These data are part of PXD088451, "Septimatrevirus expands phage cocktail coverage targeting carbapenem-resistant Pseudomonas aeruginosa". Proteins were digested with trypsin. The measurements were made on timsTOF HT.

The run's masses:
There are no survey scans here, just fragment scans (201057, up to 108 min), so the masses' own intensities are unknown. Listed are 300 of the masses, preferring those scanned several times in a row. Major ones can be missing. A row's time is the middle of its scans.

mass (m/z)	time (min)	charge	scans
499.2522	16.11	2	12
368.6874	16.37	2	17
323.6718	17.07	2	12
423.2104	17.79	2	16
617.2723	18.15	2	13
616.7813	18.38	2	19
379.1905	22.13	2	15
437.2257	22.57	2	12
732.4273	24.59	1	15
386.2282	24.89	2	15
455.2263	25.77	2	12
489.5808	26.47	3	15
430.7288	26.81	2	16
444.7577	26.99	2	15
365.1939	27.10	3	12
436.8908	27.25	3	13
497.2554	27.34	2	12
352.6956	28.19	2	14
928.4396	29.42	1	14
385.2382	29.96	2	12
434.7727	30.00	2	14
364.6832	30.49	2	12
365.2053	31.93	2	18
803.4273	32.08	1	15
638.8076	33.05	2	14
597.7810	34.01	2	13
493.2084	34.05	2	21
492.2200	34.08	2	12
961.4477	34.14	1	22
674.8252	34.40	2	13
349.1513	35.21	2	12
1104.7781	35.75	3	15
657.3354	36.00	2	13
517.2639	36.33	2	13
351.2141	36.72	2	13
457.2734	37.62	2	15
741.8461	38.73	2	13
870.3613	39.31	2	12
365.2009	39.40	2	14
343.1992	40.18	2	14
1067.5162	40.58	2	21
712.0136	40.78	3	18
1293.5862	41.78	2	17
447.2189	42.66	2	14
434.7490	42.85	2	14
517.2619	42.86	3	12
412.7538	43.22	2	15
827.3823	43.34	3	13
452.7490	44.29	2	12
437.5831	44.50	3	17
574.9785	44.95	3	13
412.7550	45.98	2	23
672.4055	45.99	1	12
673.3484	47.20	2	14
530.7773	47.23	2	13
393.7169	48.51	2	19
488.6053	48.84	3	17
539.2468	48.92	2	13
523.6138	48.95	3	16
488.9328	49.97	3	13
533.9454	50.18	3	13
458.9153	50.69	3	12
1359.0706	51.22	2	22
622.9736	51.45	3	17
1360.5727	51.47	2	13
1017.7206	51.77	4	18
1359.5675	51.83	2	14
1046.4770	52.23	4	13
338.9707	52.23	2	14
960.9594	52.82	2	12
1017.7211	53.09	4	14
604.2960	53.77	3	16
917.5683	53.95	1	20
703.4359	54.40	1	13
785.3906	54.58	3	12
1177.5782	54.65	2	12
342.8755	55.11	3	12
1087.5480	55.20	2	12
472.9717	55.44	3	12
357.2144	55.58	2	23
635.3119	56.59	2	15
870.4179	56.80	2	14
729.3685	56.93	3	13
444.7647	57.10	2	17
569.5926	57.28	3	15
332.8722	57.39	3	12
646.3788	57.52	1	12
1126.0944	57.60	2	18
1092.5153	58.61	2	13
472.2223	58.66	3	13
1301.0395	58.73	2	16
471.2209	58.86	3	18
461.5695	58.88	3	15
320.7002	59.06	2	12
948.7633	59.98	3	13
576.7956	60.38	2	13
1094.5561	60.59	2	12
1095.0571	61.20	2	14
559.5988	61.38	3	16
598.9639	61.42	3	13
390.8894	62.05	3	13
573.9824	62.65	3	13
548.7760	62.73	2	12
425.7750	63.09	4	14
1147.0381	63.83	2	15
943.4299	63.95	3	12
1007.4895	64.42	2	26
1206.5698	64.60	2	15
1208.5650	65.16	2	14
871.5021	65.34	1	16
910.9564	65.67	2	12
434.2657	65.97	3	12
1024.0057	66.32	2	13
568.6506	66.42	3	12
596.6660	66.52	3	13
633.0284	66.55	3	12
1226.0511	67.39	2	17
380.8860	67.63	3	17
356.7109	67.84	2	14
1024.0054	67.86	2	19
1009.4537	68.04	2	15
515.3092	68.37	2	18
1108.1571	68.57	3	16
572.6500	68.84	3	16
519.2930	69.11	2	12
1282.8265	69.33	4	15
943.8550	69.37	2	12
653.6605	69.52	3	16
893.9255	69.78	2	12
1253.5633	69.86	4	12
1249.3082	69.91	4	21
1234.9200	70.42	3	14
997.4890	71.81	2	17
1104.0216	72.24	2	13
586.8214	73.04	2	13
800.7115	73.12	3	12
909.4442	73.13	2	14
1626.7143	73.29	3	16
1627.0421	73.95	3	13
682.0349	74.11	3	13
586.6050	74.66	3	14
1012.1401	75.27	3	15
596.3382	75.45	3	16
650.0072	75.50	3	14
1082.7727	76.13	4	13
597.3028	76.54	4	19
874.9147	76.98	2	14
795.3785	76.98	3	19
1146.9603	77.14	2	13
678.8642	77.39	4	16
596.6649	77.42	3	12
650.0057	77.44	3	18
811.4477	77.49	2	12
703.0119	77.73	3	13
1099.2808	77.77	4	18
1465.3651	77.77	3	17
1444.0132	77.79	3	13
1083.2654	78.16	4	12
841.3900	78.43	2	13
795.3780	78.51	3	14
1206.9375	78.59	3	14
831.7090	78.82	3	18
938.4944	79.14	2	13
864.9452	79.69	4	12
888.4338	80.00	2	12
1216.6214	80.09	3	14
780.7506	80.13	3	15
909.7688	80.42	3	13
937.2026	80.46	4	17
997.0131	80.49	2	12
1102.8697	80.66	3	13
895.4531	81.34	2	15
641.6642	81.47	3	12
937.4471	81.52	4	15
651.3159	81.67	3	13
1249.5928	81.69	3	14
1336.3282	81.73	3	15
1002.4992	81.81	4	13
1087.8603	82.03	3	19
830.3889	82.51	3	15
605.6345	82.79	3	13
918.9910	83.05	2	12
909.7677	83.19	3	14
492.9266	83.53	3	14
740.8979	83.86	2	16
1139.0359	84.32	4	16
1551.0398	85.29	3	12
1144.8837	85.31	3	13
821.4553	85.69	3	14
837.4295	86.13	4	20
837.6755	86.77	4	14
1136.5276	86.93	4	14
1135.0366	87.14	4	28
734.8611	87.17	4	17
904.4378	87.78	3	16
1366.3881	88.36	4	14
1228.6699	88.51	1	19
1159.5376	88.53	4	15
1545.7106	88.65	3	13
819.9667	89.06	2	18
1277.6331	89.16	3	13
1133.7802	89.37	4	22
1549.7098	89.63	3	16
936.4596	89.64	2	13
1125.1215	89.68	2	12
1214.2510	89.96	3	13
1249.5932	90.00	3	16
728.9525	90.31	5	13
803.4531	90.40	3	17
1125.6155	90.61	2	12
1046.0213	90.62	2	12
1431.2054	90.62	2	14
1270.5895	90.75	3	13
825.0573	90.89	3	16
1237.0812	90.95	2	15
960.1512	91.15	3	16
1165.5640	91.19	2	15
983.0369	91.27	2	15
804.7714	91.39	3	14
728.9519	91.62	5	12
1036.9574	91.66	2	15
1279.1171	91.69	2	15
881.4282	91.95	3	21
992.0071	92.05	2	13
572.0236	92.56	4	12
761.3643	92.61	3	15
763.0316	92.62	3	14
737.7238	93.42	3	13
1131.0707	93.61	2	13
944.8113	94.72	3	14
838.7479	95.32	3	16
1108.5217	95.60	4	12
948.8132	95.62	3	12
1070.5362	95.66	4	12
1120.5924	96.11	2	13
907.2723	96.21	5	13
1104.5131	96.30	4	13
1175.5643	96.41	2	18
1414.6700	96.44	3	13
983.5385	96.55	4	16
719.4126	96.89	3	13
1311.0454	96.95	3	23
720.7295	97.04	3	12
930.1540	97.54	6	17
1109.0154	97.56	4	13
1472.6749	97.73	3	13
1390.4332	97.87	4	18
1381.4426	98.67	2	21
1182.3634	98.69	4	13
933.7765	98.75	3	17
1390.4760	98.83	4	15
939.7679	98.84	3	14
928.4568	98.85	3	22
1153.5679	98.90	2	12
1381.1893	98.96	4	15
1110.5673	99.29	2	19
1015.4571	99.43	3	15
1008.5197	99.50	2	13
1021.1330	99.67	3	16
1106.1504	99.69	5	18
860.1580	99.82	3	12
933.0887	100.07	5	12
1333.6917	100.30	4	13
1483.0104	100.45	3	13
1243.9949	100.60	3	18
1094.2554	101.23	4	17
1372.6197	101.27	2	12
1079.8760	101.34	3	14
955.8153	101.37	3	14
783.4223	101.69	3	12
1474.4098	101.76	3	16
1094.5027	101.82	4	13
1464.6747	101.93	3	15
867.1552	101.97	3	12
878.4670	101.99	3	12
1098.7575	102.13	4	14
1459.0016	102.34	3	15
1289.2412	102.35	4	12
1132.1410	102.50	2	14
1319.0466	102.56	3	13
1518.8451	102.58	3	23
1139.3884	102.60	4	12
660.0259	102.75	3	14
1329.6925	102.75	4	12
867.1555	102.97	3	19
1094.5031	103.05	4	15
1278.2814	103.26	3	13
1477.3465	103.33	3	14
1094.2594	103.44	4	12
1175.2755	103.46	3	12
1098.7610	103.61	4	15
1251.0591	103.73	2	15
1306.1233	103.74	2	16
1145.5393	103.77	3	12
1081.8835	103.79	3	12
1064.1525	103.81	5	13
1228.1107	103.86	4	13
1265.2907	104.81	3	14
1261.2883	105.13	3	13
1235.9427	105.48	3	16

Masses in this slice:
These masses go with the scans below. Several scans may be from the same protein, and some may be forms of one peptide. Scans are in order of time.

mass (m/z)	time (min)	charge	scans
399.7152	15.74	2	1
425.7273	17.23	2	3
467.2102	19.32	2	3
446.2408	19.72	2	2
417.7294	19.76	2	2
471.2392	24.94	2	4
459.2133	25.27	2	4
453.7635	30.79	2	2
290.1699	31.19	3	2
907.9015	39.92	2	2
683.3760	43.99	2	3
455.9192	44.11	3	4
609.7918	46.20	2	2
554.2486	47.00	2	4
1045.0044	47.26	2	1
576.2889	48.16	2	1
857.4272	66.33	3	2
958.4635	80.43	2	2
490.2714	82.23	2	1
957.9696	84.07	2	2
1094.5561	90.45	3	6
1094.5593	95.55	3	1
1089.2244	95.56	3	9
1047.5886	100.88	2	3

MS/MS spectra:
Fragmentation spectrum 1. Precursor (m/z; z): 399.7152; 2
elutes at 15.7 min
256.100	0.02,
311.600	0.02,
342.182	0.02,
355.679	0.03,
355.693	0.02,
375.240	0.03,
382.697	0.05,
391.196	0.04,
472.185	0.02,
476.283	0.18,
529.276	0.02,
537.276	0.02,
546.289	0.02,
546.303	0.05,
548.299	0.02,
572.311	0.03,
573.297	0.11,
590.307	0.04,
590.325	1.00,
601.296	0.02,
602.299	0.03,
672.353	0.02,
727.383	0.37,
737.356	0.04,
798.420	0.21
Assignment: AHNTTVR
Confidence: 85%
Labelled peaks:
- y_6-NH3++, 355.679
- y_3, 375.240
- p-NH3++, 391.196
- y_4, 476.283
- y_5-H2O, 572.311
- y_5-NH3, 573.297
- y_5, 590.325
- y_6, 727.383
- p, 798.420

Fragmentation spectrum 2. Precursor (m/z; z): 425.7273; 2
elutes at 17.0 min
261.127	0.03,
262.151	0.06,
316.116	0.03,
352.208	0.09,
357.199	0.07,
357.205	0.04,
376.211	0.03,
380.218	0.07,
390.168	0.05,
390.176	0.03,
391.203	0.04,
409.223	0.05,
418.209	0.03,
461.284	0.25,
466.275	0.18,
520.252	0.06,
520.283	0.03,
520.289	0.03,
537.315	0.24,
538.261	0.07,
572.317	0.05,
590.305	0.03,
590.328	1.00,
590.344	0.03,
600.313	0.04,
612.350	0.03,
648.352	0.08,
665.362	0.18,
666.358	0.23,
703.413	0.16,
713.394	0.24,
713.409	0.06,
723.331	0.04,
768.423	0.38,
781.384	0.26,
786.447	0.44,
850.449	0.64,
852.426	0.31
Assignment: M[+15.9949]LEKASR
Confidence: 90%
Labelled peaks:
- b_2, 261.127
- y_2, 262.151
- y_6++, 352.208
- b_3, 390.168
- y_4, 461.284
- y_5-H2O, 572.317
- y_5, 590.328
- y_6, 703.413
- p, 850.449
Likely interfering peptide: ADEAYRK/2 at m/z 426.71, with b_3 316.116, y_3 466.275, y_4 537.315, y_5 666.358, y_6 781.384

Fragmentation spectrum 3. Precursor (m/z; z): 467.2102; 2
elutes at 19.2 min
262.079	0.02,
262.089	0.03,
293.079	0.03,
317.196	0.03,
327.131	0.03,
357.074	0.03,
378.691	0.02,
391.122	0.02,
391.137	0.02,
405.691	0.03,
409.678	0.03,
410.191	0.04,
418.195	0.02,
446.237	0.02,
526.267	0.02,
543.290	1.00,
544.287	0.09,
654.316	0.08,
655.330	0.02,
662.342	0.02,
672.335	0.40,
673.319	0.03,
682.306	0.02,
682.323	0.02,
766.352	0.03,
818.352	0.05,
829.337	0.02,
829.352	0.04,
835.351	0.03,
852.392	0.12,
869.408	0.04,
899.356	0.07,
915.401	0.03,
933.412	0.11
Assignment: NM[+15.9949]EPEAAR
Confidence: 99%
Labelled peaks:
- b_2, 262.089
- y_3, 317.196
- b_3-CH4SO, 327.131
- b_3, 391.122
- y_7++, 410.191
- y_4, 446.237
- y_5-NH3, 526.267
- y_5, 543.290
- y_6-H2O, 654.316
- y_6, 672.335
- p, 933.412

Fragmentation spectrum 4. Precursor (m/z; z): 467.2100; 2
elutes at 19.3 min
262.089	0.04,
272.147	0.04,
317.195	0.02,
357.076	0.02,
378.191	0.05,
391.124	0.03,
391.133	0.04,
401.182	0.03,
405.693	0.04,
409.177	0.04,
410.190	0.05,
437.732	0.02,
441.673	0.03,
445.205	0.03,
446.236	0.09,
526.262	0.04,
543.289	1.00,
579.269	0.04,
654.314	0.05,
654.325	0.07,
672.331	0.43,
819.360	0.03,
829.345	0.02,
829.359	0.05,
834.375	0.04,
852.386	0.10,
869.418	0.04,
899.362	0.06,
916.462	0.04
Same precursor as scan 3 and at about the same time. Shared peaks include scan 3's b_2, b_3, y_3, y_4, y_5, y_6 and y_7++.
Assignment: NM[+15.9949]EPEAAR
Confidence: 99%
Labelled peaks:
- b_2, 262.089
- y_5++, 272.147
- y_3, 317.195
- y_7-CH4SO++, 378.191
- b_3, 391.124
- y_7-H2O++, 401.182
- y_7++, 410.190
- y_4, 446.236
- y_5-NH3, 526.262
- y_5, 543.289
- y_6-H2O, 654.325
- y_6, 672.331
- y_7, 819.360

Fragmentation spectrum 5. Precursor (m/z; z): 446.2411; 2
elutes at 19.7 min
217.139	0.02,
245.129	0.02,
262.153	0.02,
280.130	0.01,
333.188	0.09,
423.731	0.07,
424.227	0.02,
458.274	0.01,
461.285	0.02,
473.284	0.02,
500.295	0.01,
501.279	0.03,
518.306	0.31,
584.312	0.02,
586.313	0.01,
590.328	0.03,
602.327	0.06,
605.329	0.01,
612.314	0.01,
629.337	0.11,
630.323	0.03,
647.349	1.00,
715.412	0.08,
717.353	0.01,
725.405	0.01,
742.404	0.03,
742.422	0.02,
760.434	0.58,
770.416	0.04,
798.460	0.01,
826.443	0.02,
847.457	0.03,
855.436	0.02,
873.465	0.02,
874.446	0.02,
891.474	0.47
Assignment: MLEK[+57.0215]ASR
Confidence: 75%
Labelled peaks:
- a_2, 217.139
- b_2, 245.129
- y_2, 262.153
- y_3, 333.188
- y_4-H2O, 500.295
- y_4-NH3, 501.279
- y_4, 518.306
- b_5-H2O, 612.314
- y_5-H2O, 629.337
- b_5, 630.323
- y_5, 647.349
- b_6, 717.353
- y_6-H2O, 742.422
- y_6, 760.434
- p, 891.474

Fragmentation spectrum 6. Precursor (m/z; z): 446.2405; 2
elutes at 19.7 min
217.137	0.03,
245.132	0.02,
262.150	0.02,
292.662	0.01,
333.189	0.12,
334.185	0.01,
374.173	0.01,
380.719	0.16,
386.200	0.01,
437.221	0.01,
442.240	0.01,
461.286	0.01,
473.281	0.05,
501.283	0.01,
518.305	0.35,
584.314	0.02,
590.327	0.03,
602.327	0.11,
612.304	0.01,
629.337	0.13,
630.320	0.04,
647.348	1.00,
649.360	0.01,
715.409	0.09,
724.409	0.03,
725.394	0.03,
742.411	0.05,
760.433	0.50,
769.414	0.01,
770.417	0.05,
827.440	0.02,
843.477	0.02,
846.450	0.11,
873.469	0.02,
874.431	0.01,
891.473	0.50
Assignment: MLEK[+57.0215]ASR
Confidence: 75%
Labelled peaks:
- a_2, 217.137
- b_2, 245.132
- y_2, 262.150
- y_3, 333.189
- b_3, 374.173
- y_6++, 380.719
- y_4-NH3, 501.283
- y_4, 518.305
- y_5-H2O, 629.337
- y_5, 647.348
- y_6, 760.433
- p, 891.473

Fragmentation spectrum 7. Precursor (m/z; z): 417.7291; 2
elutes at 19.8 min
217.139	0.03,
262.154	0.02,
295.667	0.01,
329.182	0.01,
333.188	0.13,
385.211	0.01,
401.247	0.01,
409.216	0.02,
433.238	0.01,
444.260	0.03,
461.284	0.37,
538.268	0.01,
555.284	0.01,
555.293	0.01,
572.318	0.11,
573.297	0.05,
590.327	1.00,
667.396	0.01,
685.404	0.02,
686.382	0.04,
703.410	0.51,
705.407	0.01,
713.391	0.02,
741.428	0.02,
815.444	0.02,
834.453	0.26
Against scan 2, the neutral mass is about 16.00 Da lighter. Recurring here: that scan's y_2, y_4, y_5 and y_6.
Assignment: MLEKASR
Confidence: 99%
Labelled peaks:
- a_2, 217.139
- y_2, 262.154
- y_5++, 295.667
- internal-EKA, 329.182
- y_3, 333.188
- p-NH3++, 409.216
- y_4-NH3, 444.260
- y_4, 461.284
- b_5-H2O, 555.293
- y_5-H2O, 572.318
- y_5, 590.327
- y_6-H2O, 685.404
- y_6-NH3, 686.382
- y_6, 703.410
- p, 834.453

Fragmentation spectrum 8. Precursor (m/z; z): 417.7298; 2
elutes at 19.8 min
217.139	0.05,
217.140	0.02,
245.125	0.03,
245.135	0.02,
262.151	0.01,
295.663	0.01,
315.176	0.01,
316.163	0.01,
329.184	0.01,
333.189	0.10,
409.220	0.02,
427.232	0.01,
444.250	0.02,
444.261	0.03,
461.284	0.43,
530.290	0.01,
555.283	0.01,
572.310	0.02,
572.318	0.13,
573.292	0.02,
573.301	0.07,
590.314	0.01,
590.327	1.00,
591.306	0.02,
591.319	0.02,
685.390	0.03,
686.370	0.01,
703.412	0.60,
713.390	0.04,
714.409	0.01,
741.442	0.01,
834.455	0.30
Same precursor as scan 7 and at about the same time. The peaks in common include that scan's y_2, y_3, y_4, y_5, y_5++ and y_6.
Assignment: MLEKASR
Confidence: 99%
Labelled peaks:
- a_2, 217.139
- y_2-NH3, 245.125
- b_2, 245.135
- y_2, 262.151
- y_5++, 295.663
- y_3-H2O, 315.176
- y_3-NH3, 316.163
- internal-EKA, 329.184
- y_3, 333.189
- p-NH3++, 409.220
- y_4-NH3, 444.261
- y_4, 461.284
- y_5-H2O, 572.318
- y_5, 590.327
- y_6, 703.412
- p, 834.455

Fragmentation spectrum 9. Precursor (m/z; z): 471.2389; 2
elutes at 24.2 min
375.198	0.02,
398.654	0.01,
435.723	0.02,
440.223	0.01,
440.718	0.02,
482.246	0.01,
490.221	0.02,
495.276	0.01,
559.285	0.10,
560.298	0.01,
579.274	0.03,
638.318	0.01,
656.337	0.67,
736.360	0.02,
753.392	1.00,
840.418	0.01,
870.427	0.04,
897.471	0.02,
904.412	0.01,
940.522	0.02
Assignment: TSPPSPAER
Confidence: 99%
Labelled peaks:
- y_3, 375.198
- y_5, 559.285
- internal-PPSPAE, 579.274
- b_7, 638.318
- y_6, 656.337
- y_7-NH3, 736.360
- y_7, 753.392
- y_8, 840.418

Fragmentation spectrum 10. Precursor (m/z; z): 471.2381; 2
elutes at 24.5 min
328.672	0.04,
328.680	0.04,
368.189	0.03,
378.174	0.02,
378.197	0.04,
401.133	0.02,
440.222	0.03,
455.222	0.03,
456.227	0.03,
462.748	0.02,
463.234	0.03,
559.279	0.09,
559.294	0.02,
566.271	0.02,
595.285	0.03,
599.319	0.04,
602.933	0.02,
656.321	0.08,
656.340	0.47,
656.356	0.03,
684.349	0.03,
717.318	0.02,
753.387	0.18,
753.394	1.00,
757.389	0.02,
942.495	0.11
The same precursor as scan 9 and at about the same time. Recurring here: scan 9's y_5, y_6 and y_7.
Assignment: TSPPSPAER
Confidence: 90%
Labelled peaks:
- y_6++, 328.672
- y_7-H2O++, 368.189
- y_4-NH3, 455.222
- y_5, 559.279
- y_6, 656.340
- y_7, 753.387

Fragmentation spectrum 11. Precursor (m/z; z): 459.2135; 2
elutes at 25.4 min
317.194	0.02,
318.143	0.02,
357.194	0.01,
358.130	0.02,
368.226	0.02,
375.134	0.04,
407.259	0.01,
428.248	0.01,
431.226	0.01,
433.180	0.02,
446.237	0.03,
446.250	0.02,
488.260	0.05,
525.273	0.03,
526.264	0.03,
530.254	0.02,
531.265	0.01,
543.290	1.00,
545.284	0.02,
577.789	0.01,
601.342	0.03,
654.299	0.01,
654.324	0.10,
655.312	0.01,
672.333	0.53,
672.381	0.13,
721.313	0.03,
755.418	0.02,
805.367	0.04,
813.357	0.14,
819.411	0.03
Relative to scan 4, the neutral mass is about 15.99 Da lighter. Recurring here: that scan's y_3, y_4, y_5 and y_6. Shifted by that mass: that scan's b_3 to 375.134.
Assignment: NMEPEAAR
Confidence: 99%
Labelled peaks:
- y_3, 317.194
- b_3, 375.134
- y_4, 446.237
- y_5-NH3, 526.264
- y_5, 543.290
- y_6-H2O, 654.324
- y_6-NH3, 655.312
- y_6, 672.333

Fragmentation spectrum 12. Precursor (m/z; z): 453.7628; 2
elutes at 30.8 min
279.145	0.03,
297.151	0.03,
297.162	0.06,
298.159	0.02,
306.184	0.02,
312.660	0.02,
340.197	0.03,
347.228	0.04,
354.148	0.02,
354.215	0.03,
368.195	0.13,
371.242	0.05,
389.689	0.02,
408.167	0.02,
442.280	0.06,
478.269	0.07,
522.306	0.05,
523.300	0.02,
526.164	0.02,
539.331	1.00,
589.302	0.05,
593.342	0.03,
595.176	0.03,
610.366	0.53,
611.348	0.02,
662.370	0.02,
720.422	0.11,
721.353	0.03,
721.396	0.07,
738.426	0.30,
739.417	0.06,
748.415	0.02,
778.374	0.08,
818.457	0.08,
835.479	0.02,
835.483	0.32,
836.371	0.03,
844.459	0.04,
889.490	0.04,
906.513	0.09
Assignment: APQAPAPVR
Confidence: 99%
Labelled peaks:
- b_3-H2O, 279.145
- b_3, 297.151
- a_4, 340.197
- y_3-NH3, 354.215
- b_4, 368.195
- y_3, 371.242
- y_4, 442.280
- y_5-NH3, 522.306
- y_5, 539.331
- y_6-NH3, 593.342
- y_6, 610.366
- y_7-NH3, 721.396
- y_7, 738.426
- y_8-NH3, 818.457
- y_8, 835.479
- p, 906.513

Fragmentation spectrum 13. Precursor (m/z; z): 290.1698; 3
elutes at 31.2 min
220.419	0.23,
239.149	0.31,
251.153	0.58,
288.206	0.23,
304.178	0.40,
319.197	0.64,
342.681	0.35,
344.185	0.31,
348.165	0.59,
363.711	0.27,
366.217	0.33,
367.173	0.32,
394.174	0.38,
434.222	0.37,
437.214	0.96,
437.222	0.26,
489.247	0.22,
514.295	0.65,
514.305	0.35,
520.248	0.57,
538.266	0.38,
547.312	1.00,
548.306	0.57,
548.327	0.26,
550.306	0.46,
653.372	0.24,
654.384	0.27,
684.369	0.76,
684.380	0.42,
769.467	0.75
Assignment: ALHLDATK
Confidence: 60%
Labelled peaks:
- b_3-H2O, 304.178
- y_3, 319.197
- y_6++, 342.681
- y_4, 434.222
- internal-HLDA, 437.214
- y_5, 547.312
- b_5, 550.306
- y_6, 684.369

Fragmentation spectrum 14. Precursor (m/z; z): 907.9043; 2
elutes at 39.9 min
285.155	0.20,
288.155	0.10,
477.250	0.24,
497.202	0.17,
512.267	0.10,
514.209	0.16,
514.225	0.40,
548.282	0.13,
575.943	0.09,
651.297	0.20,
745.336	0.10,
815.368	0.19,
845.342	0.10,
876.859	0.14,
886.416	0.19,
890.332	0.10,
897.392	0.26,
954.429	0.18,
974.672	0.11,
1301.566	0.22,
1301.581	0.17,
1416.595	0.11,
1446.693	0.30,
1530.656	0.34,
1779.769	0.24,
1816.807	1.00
Assignment: NAVNDPSYGEGYASTGGR
Confidence: 90%
Labelled peaks:
- b_3, 285.155
- y_5, 477.250
- b_5-NH3, 497.202
- b_5, 514.225
- y_6, 548.282
- y_13++, 651.297
- y_16++, 815.368
- y_9, 897.392
- y_10, 954.429
- y_13, 1301.581
- y_14, 1416.595
- y_15, 1530.656

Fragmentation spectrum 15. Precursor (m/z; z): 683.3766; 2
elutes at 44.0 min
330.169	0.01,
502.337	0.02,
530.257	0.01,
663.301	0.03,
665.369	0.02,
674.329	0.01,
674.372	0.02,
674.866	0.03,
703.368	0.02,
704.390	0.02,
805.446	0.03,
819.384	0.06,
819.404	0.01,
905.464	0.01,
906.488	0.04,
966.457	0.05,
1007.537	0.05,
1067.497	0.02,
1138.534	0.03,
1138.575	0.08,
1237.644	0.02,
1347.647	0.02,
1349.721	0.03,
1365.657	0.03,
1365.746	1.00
Assignment: KVMTTTSDLITR
Confidence: 99%
Labelled peaks:
- y_4, 502.337
- p-H2O++, 674.372
- p-NH3++, 674.866
- y_6, 704.390
- y_7, 805.446
- y_8, 906.488
- y_9, 1007.537
- y_10, 1138.575
- y_11, 1237.644
- p, 1365.746

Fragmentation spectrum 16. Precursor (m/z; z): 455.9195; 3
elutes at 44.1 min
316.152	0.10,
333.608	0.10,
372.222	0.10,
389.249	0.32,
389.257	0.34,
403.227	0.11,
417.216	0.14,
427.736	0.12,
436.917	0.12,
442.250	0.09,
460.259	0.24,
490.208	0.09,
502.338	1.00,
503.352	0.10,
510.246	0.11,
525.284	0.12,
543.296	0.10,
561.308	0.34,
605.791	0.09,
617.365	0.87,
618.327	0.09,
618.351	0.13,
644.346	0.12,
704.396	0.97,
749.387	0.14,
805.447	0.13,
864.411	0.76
Same neutral mass as scan 15, at another charge and at about the same time. The peaks in common include that scan's y_4, y_6 and y_7.
Assignment: KVMTTTSDLITR
Confidence: 99%
Labelled peaks:
- internal-SDL, 316.152
- y_3-NH3, 372.222
- y_3, 389.249
- y_7++, 403.227
- b_4-H2O, 442.250
- b_4, 460.259
- y_4, 502.338
- b_5-H2O, 543.296
- b_5, 561.308
- y_5, 617.365
- b_6-H2O, 644.346
- y_6, 704.396
- b_7, 749.387
- y_7, 805.447
- b_8, 864.411

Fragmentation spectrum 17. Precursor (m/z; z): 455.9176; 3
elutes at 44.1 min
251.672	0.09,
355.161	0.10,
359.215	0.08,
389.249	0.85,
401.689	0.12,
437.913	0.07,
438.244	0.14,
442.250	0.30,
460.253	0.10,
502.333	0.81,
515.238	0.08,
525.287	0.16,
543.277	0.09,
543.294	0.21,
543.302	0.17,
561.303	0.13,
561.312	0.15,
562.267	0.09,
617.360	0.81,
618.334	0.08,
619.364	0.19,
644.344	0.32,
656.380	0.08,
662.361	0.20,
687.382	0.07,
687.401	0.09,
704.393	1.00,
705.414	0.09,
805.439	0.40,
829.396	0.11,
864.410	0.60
Same precursor as scan 16 and at about the same time. Shared peaks include that scan's b_4, b_5, b_8, y_3, y_4, y_5, y_6 and y_7.
Assignment: KVMTTTSDLITR
Confidence: 99%
Labelled peaks:
- y_4++, 251.672
- y_3, 389.249
- b_4-H2O, 442.250
- b_4, 460.253
- y_4, 502.333
- b_5-H2O, 543.294
- b_5, 561.303
- y_5, 617.360
- b_6-H2O, 644.344
- y_6, 704.393
- y_7, 805.439
- b_8, 864.410

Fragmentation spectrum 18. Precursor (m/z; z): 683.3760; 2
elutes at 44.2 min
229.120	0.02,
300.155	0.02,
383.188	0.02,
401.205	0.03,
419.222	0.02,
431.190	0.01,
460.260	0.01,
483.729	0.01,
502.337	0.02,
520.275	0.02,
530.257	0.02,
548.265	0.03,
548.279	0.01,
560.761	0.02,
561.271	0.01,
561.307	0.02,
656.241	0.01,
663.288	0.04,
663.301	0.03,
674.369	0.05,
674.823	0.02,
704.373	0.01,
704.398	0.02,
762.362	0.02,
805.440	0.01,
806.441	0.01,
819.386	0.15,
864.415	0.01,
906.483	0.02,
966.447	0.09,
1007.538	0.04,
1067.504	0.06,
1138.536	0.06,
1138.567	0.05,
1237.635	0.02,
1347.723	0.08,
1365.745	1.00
The same neutral mass as scan 16, in a different charge state and at about the same time. Recurring here: scan 16's b_4, b_5, b_8, y_4, y_6 and y_7.
Assignment: KVMTTTSDLITR
Confidence: 90%
Labelled peaks:
- b_4, 460.260
- y_4, 502.337
- y_10-NH3++, 561.271
- b_5, 561.307
- p-H2O++, 674.369
- y_6, 704.398
- y_7, 805.440
- b_8, 864.415
- y_8, 906.483
- y_9, 1007.538
- y_10, 1138.567
- y_11, 1237.635
- p, 1365.745

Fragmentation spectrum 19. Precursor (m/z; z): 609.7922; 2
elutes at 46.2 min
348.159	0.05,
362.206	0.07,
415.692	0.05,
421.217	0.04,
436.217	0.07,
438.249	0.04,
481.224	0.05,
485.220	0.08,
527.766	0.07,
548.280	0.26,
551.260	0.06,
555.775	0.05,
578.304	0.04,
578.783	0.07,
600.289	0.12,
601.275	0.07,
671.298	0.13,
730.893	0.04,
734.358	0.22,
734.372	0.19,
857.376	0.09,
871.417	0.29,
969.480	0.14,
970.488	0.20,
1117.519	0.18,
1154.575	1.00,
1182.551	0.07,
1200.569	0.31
Assignment: TM[+15.9949]VHWWSQK
Confidence: 99%
Labelled peaks:
- b_3, 348.159
- y_3, 362.206
- b_4-CH4SO, 421.217
- y_6++, 436.217
- b_4, 485.220
- y_4, 548.280
- p-NH3++, 601.275
- b_5, 671.298
- y_5, 734.358
- b_6, 857.376
- y_6, 871.417
- y_7, 970.488
- y_8, 1117.519

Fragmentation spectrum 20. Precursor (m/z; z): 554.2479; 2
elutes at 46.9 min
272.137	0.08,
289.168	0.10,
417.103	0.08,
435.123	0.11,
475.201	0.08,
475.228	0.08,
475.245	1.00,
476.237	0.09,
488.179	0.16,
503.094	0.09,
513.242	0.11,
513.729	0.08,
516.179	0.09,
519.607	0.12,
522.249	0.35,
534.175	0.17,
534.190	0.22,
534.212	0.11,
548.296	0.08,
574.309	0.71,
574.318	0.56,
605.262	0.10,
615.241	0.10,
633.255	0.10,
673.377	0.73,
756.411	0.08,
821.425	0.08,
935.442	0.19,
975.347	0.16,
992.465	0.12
Assignment: no confident match

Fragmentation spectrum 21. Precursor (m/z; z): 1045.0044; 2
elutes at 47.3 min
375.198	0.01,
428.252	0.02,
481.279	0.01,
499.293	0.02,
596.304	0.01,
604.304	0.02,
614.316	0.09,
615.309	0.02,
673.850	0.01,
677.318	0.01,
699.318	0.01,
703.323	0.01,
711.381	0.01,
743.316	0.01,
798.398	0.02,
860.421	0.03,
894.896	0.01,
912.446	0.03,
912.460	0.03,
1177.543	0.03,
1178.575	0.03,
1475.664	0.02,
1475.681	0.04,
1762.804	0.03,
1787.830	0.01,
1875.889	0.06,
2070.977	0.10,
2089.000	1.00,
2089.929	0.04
Assignment: NVLTADPSNPGYQQTAGEAR
Confidence: 99%
Labelled peaks:
- y_3, 375.198
- b_4, 428.252
- b_5-H2O, 481.279
- b_5, 499.293
- b_6-H2O, 596.304
- y_6, 604.304
- b_6, 614.316
- b_7, 711.381
- b_8, 798.398
- y_8, 860.421
- b_9, 912.446
- y_11, 1177.543
- y_14, 1475.681
- y_17, 1762.804
- y_18, 1875.889
- p, 2089.000

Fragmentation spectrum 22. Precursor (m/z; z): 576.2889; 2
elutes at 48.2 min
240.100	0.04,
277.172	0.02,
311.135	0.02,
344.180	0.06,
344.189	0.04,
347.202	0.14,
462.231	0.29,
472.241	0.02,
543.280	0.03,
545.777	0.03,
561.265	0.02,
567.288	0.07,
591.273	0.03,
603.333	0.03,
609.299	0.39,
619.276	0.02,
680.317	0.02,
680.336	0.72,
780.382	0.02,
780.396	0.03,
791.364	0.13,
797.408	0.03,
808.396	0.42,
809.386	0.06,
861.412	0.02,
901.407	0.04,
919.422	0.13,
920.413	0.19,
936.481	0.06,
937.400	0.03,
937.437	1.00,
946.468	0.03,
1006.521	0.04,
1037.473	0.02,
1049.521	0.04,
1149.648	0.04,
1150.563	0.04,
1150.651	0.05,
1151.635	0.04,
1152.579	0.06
Assignment: TIEQAFDATR
Confidence: 99%
Labelled peaks:
- b_3, 344.180
- y_3, 347.202
- y_4, 462.231
- b_4, 472.241
- b_5, 543.280
- p-H2O++, 567.288
- y_5, 609.299
- y_6, 680.336
- y_7-NH3, 791.364
- y_7, 808.396
- y_8-H2O, 919.422
- y_8-NH3, 920.413
- y_8, 937.437

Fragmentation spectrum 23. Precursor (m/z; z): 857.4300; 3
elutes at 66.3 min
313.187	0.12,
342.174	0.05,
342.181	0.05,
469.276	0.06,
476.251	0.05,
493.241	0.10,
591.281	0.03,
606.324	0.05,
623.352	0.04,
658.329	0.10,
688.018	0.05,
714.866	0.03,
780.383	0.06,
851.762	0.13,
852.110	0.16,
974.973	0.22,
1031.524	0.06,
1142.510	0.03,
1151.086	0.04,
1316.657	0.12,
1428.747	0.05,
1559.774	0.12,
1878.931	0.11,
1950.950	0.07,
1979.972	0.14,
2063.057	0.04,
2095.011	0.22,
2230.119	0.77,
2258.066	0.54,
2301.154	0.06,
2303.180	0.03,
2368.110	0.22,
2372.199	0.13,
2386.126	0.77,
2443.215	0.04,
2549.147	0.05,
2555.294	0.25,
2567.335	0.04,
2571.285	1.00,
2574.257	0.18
Assignment: AIQYDTYGVMLPKPEASSEVSER
Confidence: 90%
Labelled peaks:
- b_3, 313.187
- b_4, 476.251
- b_5, 591.281
- y_12++, 658.329
- y_13++, 714.866
- y_14++, 780.383
- b_10, 1142.510
- y_13, 1428.747
- y_14, 1559.774
- y_17, 1878.931
- y_18, 1979.972
- y_19, 2095.011
- y_20, 2258.066
- y_21-H2O, 2368.110
- y_21, 2386.126

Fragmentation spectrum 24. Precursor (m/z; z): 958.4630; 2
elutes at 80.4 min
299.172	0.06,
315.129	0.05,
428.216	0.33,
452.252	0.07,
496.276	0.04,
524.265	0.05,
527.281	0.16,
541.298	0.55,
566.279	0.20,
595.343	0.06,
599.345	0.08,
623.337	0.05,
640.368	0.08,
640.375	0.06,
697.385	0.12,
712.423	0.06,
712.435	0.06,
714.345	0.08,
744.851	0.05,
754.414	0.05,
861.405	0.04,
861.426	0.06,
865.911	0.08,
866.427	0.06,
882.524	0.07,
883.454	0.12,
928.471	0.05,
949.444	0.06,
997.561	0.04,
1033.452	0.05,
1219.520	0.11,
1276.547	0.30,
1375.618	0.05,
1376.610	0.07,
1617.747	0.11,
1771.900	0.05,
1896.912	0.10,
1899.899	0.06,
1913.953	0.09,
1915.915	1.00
Assignment: ANIEIVGGEGDFFN[+0.9840]SFAK
Confidence: 95%
Labelled peaks:
- b_3, 299.172
- b_4, 428.216
- y_4, 452.252
- b_5-NH3, 524.265
- b_5, 541.298
- b_6-NH3, 623.337
- b_6, 640.368
- b_7, 697.385
- y_6, 714.345
- y_14++, 744.851
- b_8, 754.414
- y_7, 861.405
- y_16++, 865.911
- b_9-NH3, 866.427
- b_9, 883.454
- p-H2O++, 949.444
- y_9, 1033.452
- y_11, 1219.520
- y_12, 1276.547
- y_13, 1375.618
- y_13 13C, 1376.610
- y_15, 1617.747
- p, 1915.915

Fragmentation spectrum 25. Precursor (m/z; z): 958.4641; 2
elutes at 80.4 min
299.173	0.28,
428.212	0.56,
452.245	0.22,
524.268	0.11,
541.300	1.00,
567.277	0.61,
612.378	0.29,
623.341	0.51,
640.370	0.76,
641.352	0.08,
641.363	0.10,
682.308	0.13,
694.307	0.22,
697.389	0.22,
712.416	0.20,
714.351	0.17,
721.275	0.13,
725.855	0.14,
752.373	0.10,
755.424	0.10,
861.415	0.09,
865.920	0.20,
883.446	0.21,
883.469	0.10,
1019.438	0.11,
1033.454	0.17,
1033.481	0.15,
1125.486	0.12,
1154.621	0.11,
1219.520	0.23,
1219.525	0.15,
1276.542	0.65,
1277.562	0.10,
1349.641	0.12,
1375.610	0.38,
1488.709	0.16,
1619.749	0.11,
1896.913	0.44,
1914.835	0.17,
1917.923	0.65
Same precursor as scan 24 and at about the same time. Shared peaks include that scan's y_4, y_6, y_7, y_9, y_11, y_12, y_13 and y_16++.
Assignment: ANIEIVGGEGDFFN[+0.9840]SFAK
Confidence: 98%
Labelled peaks:
- b_3, 299.173
- b_4, 428.212
- y_4, 452.245
- b_5-NH3, 524.268
- b_5, 541.300
- y_5, 567.277
- b_6-NH3, 623.341
- b_6, 640.370
- b_7, 697.389
- y_6, 714.351
- y_7, 861.415
- y_16++, 865.920
- b_9, 883.446
- y_9, 1033.454
- y_11, 1219.525
- y_12, 1276.542
- b_13, 1349.641
- y_13, 1375.610
- y_14, 1488.709

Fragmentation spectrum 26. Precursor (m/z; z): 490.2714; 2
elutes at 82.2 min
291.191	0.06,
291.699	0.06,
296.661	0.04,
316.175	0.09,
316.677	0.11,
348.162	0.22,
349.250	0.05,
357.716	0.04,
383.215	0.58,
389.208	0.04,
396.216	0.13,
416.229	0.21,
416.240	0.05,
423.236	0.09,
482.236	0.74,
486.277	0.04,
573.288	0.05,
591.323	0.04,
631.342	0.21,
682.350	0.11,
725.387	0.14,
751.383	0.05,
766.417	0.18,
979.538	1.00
Assignment: unknown

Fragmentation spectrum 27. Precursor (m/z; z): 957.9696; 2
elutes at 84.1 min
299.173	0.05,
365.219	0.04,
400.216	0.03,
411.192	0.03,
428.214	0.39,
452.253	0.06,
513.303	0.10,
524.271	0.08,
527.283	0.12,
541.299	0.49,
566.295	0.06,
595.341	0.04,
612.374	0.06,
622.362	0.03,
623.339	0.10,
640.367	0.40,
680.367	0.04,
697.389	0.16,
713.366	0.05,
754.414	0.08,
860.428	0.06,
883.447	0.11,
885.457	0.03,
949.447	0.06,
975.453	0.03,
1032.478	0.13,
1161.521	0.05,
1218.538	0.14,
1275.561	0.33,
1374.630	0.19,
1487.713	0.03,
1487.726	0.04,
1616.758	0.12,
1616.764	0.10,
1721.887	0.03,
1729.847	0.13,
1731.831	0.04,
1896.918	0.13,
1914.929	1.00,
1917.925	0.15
Compared with scan 24, this peptide measures about 0.99 Da lighter. Shared peaks include that scan's b_3, b_4, b_5, b_6, b_7, b_8, b_9 and y_4. Moved by the same mass: that scan's y_6 to 713.366, y_7 to 860.428, y_9 to 1032.478, y_11 to 1218.538, y_12 to 1275.561.
Assignment: ANIEIVGGEGDFFNSFAK
Confidence: 98%
Labelled peaks:
- b_3, 299.173
- y_3, 365.219
- a_4, 400.216
- b_4-NH3, 411.192
- b_4, 428.214
- y_4, 452.253
- a_5, 513.303
- b_5-NH3, 524.271
- b_5, 541.299
- y_5, 566.295
- a_6, 612.374
- b_6-H2O, 622.362
- b_6-NH3, 623.339
- b_6, 640.367
- b_7-NH3, 680.367
- b_7, 697.389
- y_6, 713.366
- b_8, 754.414
- y_7, 860.428
- b_9, 883.447
- p-NH3++, 949.447
- y_8, 975.453
- y_9, 1032.478
- y_10, 1161.521
- y_11, 1218.538
- y_12, 1275.561
- y_13, 1374.630
- y_14, 1487.713
- y_15, 1616.758
- y_16, 1729.847
- p, 1914.929

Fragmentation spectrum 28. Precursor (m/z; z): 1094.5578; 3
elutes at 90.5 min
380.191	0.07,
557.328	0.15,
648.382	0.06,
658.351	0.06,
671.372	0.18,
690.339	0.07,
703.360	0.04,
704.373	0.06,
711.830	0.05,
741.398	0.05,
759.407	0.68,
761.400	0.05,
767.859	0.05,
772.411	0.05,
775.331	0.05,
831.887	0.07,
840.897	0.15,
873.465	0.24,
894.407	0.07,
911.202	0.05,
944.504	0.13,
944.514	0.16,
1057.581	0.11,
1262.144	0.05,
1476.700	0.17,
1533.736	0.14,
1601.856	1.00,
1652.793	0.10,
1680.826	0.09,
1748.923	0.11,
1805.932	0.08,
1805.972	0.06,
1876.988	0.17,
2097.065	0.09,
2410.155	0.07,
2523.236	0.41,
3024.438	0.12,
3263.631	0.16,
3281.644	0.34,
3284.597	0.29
Assignment: LLQM[+15.9949]SGIPEAEGYAGFPVGGSFLATTNPDVVK
Confidence: 90%
Labelled peaks:
- y_5, 557.328
- y_6, 671.372
- y_14++, 703.360
- b_7-H2O, 741.398
- b_7, 759.407
- y_7, 772.411
- y_8, 873.465
- y_9, 944.504
- y_10, 1057.581
- b_14, 1476.700
- b_15, 1533.736
- y_16, 1601.856
- y_17, 1748.923
- y_18, 1805.932
- y_19, 1876.988
- y_21, 2097.065
- y_25, 2523.236
- p, 3281.644

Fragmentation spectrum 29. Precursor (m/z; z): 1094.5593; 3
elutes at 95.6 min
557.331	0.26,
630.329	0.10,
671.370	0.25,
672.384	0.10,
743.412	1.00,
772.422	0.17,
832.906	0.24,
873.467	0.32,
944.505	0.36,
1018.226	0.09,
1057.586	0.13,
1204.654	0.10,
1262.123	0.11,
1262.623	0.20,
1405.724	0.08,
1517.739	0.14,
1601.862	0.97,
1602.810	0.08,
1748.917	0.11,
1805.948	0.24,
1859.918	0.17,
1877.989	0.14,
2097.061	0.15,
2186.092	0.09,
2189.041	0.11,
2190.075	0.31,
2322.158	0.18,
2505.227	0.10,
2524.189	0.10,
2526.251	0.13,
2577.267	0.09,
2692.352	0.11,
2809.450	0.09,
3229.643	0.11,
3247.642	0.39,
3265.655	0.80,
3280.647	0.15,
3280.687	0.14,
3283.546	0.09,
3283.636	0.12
The same precursor as scan 28, but 5 min later. Shared peaks include that scan's y_7, y_8, y_9, y_10, y_16, y_17, y_18 and y_21.
Assignment: LLQM[+15.9949]SGIPEAEGYAGFPVGGSFLATTNPDVVK
Confidence: 90%
Labelled peaks:
- y_5, 557.331
- y_6, 671.370
- y_7, 772.422
- y_8, 873.467
- y_9, 944.505
- y_10, 1057.586
- y_11, 1204.654
- y_25++, 1262.123
- y_25++ 13C, 1262.623
- y_14, 1405.724
- y_16, 1601.862
- y_17, 1748.917
- y_18, 1805.948
- y_21, 2097.061
- y_25-H2O, 2505.227

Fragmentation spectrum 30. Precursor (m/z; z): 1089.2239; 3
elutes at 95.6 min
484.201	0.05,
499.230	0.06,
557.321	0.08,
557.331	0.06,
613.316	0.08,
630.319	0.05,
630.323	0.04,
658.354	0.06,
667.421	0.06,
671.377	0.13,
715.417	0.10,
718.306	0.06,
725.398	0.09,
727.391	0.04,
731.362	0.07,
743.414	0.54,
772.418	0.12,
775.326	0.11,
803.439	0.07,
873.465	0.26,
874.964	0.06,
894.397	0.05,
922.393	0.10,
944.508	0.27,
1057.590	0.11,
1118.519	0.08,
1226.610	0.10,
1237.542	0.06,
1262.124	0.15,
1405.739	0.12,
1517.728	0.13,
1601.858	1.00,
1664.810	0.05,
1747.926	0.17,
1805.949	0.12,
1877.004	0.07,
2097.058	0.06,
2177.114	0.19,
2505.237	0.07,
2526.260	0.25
Against scan 28, the neutral mass is about 16.00 Da lighter. Shared peaks include scan 28's y_7, y_8, y_9, y_10, y_16, y_18, y_19 and y_21. Moved by the same mass: scan 28's b_7 to 743.414, b_15 to 1517.728.
Assignment: LLQMSGIPEAEGYAGFPVGGSFLATTNPDVVK
Confidence: 90%
Labelled peaks:
- internal-PEAEG, 484.201
- y_5, 557.331
- b_6, 630.323
- y_6, 671.377
- a_7, 715.417
- b_7-H2O, 725.398
- b_7, 743.414
- y_7, 772.418
- y_8, 873.465
- y_17++, 874.964
- y_9, 944.508
- y_10, 1057.590
- b_12, 1226.610
- y_25++, 1262.124
- y_14, 1405.739
- b_15, 1517.728
- y_16, 1601.858
- b_16, 1664.810
- y_18, 1805.949
- y_19, 1877.004
- y_21, 2097.058
- y_25-H2O, 2505.237

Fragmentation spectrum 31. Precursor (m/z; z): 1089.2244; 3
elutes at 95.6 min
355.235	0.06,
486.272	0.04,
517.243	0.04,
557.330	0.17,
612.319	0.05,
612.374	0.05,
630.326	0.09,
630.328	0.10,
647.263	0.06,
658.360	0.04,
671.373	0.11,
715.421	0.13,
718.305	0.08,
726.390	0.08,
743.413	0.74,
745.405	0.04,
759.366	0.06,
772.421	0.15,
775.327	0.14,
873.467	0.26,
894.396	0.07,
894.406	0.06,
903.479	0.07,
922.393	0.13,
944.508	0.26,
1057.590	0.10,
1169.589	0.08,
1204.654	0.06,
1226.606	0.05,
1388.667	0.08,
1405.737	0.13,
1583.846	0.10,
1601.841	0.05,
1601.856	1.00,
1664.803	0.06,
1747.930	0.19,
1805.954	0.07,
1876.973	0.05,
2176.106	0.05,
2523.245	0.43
The same precursor as scan 30 and at about the same time. The peaks in common include scan 30's y_7, y_8, y_9, y_10, y_14, y_16, y_18 and y_19.
Assignment: LLQMSGIPEAEGYAGFPVGGSFLATTNPDVVK
Confidence: 99%
Labelled peaks:
- b_3, 355.235
- b_4, 486.272
- y_5, 557.330
- b_6-H2O, 612.319
- b_6, 630.328
- y_6, 671.373
- a_7, 715.421
- b_7-NH3, 726.390
- b_7, 743.413
- y_7, 772.421
- y_8, 873.467
- y_18++, 903.479
- y_9, 944.508
- y_10, 1057.590
- b_11, 1169.589
- y_11, 1204.654
- b_12, 1226.606
- y_14, 1405.737
- y_16-H2O, 1583.846
- y_16, 1601.856
- b_16, 1664.803
- y_18, 1805.954
- y_19, 1876.973
- y_25, 2523.245

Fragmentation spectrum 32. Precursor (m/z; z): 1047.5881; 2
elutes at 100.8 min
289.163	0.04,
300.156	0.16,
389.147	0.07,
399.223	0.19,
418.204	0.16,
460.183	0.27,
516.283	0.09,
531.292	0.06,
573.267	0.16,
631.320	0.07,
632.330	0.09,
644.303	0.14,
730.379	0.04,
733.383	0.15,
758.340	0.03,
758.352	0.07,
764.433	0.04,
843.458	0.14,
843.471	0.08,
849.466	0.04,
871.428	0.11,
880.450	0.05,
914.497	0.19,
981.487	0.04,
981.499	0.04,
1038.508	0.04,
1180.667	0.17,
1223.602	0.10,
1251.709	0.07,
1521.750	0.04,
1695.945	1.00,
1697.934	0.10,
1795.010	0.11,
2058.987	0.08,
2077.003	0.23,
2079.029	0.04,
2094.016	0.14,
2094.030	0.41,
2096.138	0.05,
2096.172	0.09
Assignment: DALVPAYLAPQPLSELLQR
Confidence: 90%
Labelled peaks:
- b_3, 300.156
- b_4, 399.223
- internal-PAYLA, 516.283
- b_7, 730.379
- y_13++, 764.433
- b_8, 843.458
- b_9, 914.497
- y_10, 1180.667
- y_11, 1251.709
- y_15, 1695.945
- y_16, 1795.010

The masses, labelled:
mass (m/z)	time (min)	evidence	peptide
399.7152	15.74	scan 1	AHNTTVR
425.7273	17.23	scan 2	M[+15.9949]LEKASR
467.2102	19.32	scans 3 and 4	NM[+15.9949]EPEAAR
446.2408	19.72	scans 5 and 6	MLEK[+57.0215]ASR (uncertain)
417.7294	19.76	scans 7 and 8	MLEKASR
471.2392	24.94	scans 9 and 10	TSPPSPAER
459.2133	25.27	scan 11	NMEPEAAR
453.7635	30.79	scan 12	APQAPAPVR
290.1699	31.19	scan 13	ALHLDATK (uncertain)
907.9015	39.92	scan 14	NAVNDPSYGEGYASTGGR
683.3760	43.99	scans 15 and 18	KVMTTTSDLITR
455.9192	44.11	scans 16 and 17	KVMTTTSDLITR
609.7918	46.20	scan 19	TM[+15.9949]VHWWSQK
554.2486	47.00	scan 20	unknown
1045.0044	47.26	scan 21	NVLTADPSNPGYQQTAGEAR
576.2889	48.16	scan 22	TIEQAFDATR
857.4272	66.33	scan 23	AIQYDTYGVMLPKPEASSEVSER
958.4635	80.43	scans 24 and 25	ANIEIVGGEGDFFN[+0.9840]SFAK
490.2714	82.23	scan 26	unknown
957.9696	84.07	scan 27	ANIEIVGGEGDFFNSFAK
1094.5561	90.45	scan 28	LLQM[+15.9949]SGIPEAEGYAGFPVGGSFLATTNPDVVK
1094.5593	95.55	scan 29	LLQM[+15.9949]SGIPEAEGYAGFPVGGSFLATTNPDVVK
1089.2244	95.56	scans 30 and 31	LLQMSGIPEAEGYAGFPVGGSFLATTNPDVVK
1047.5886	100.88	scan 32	DALVPAYLAPQPLSELLQR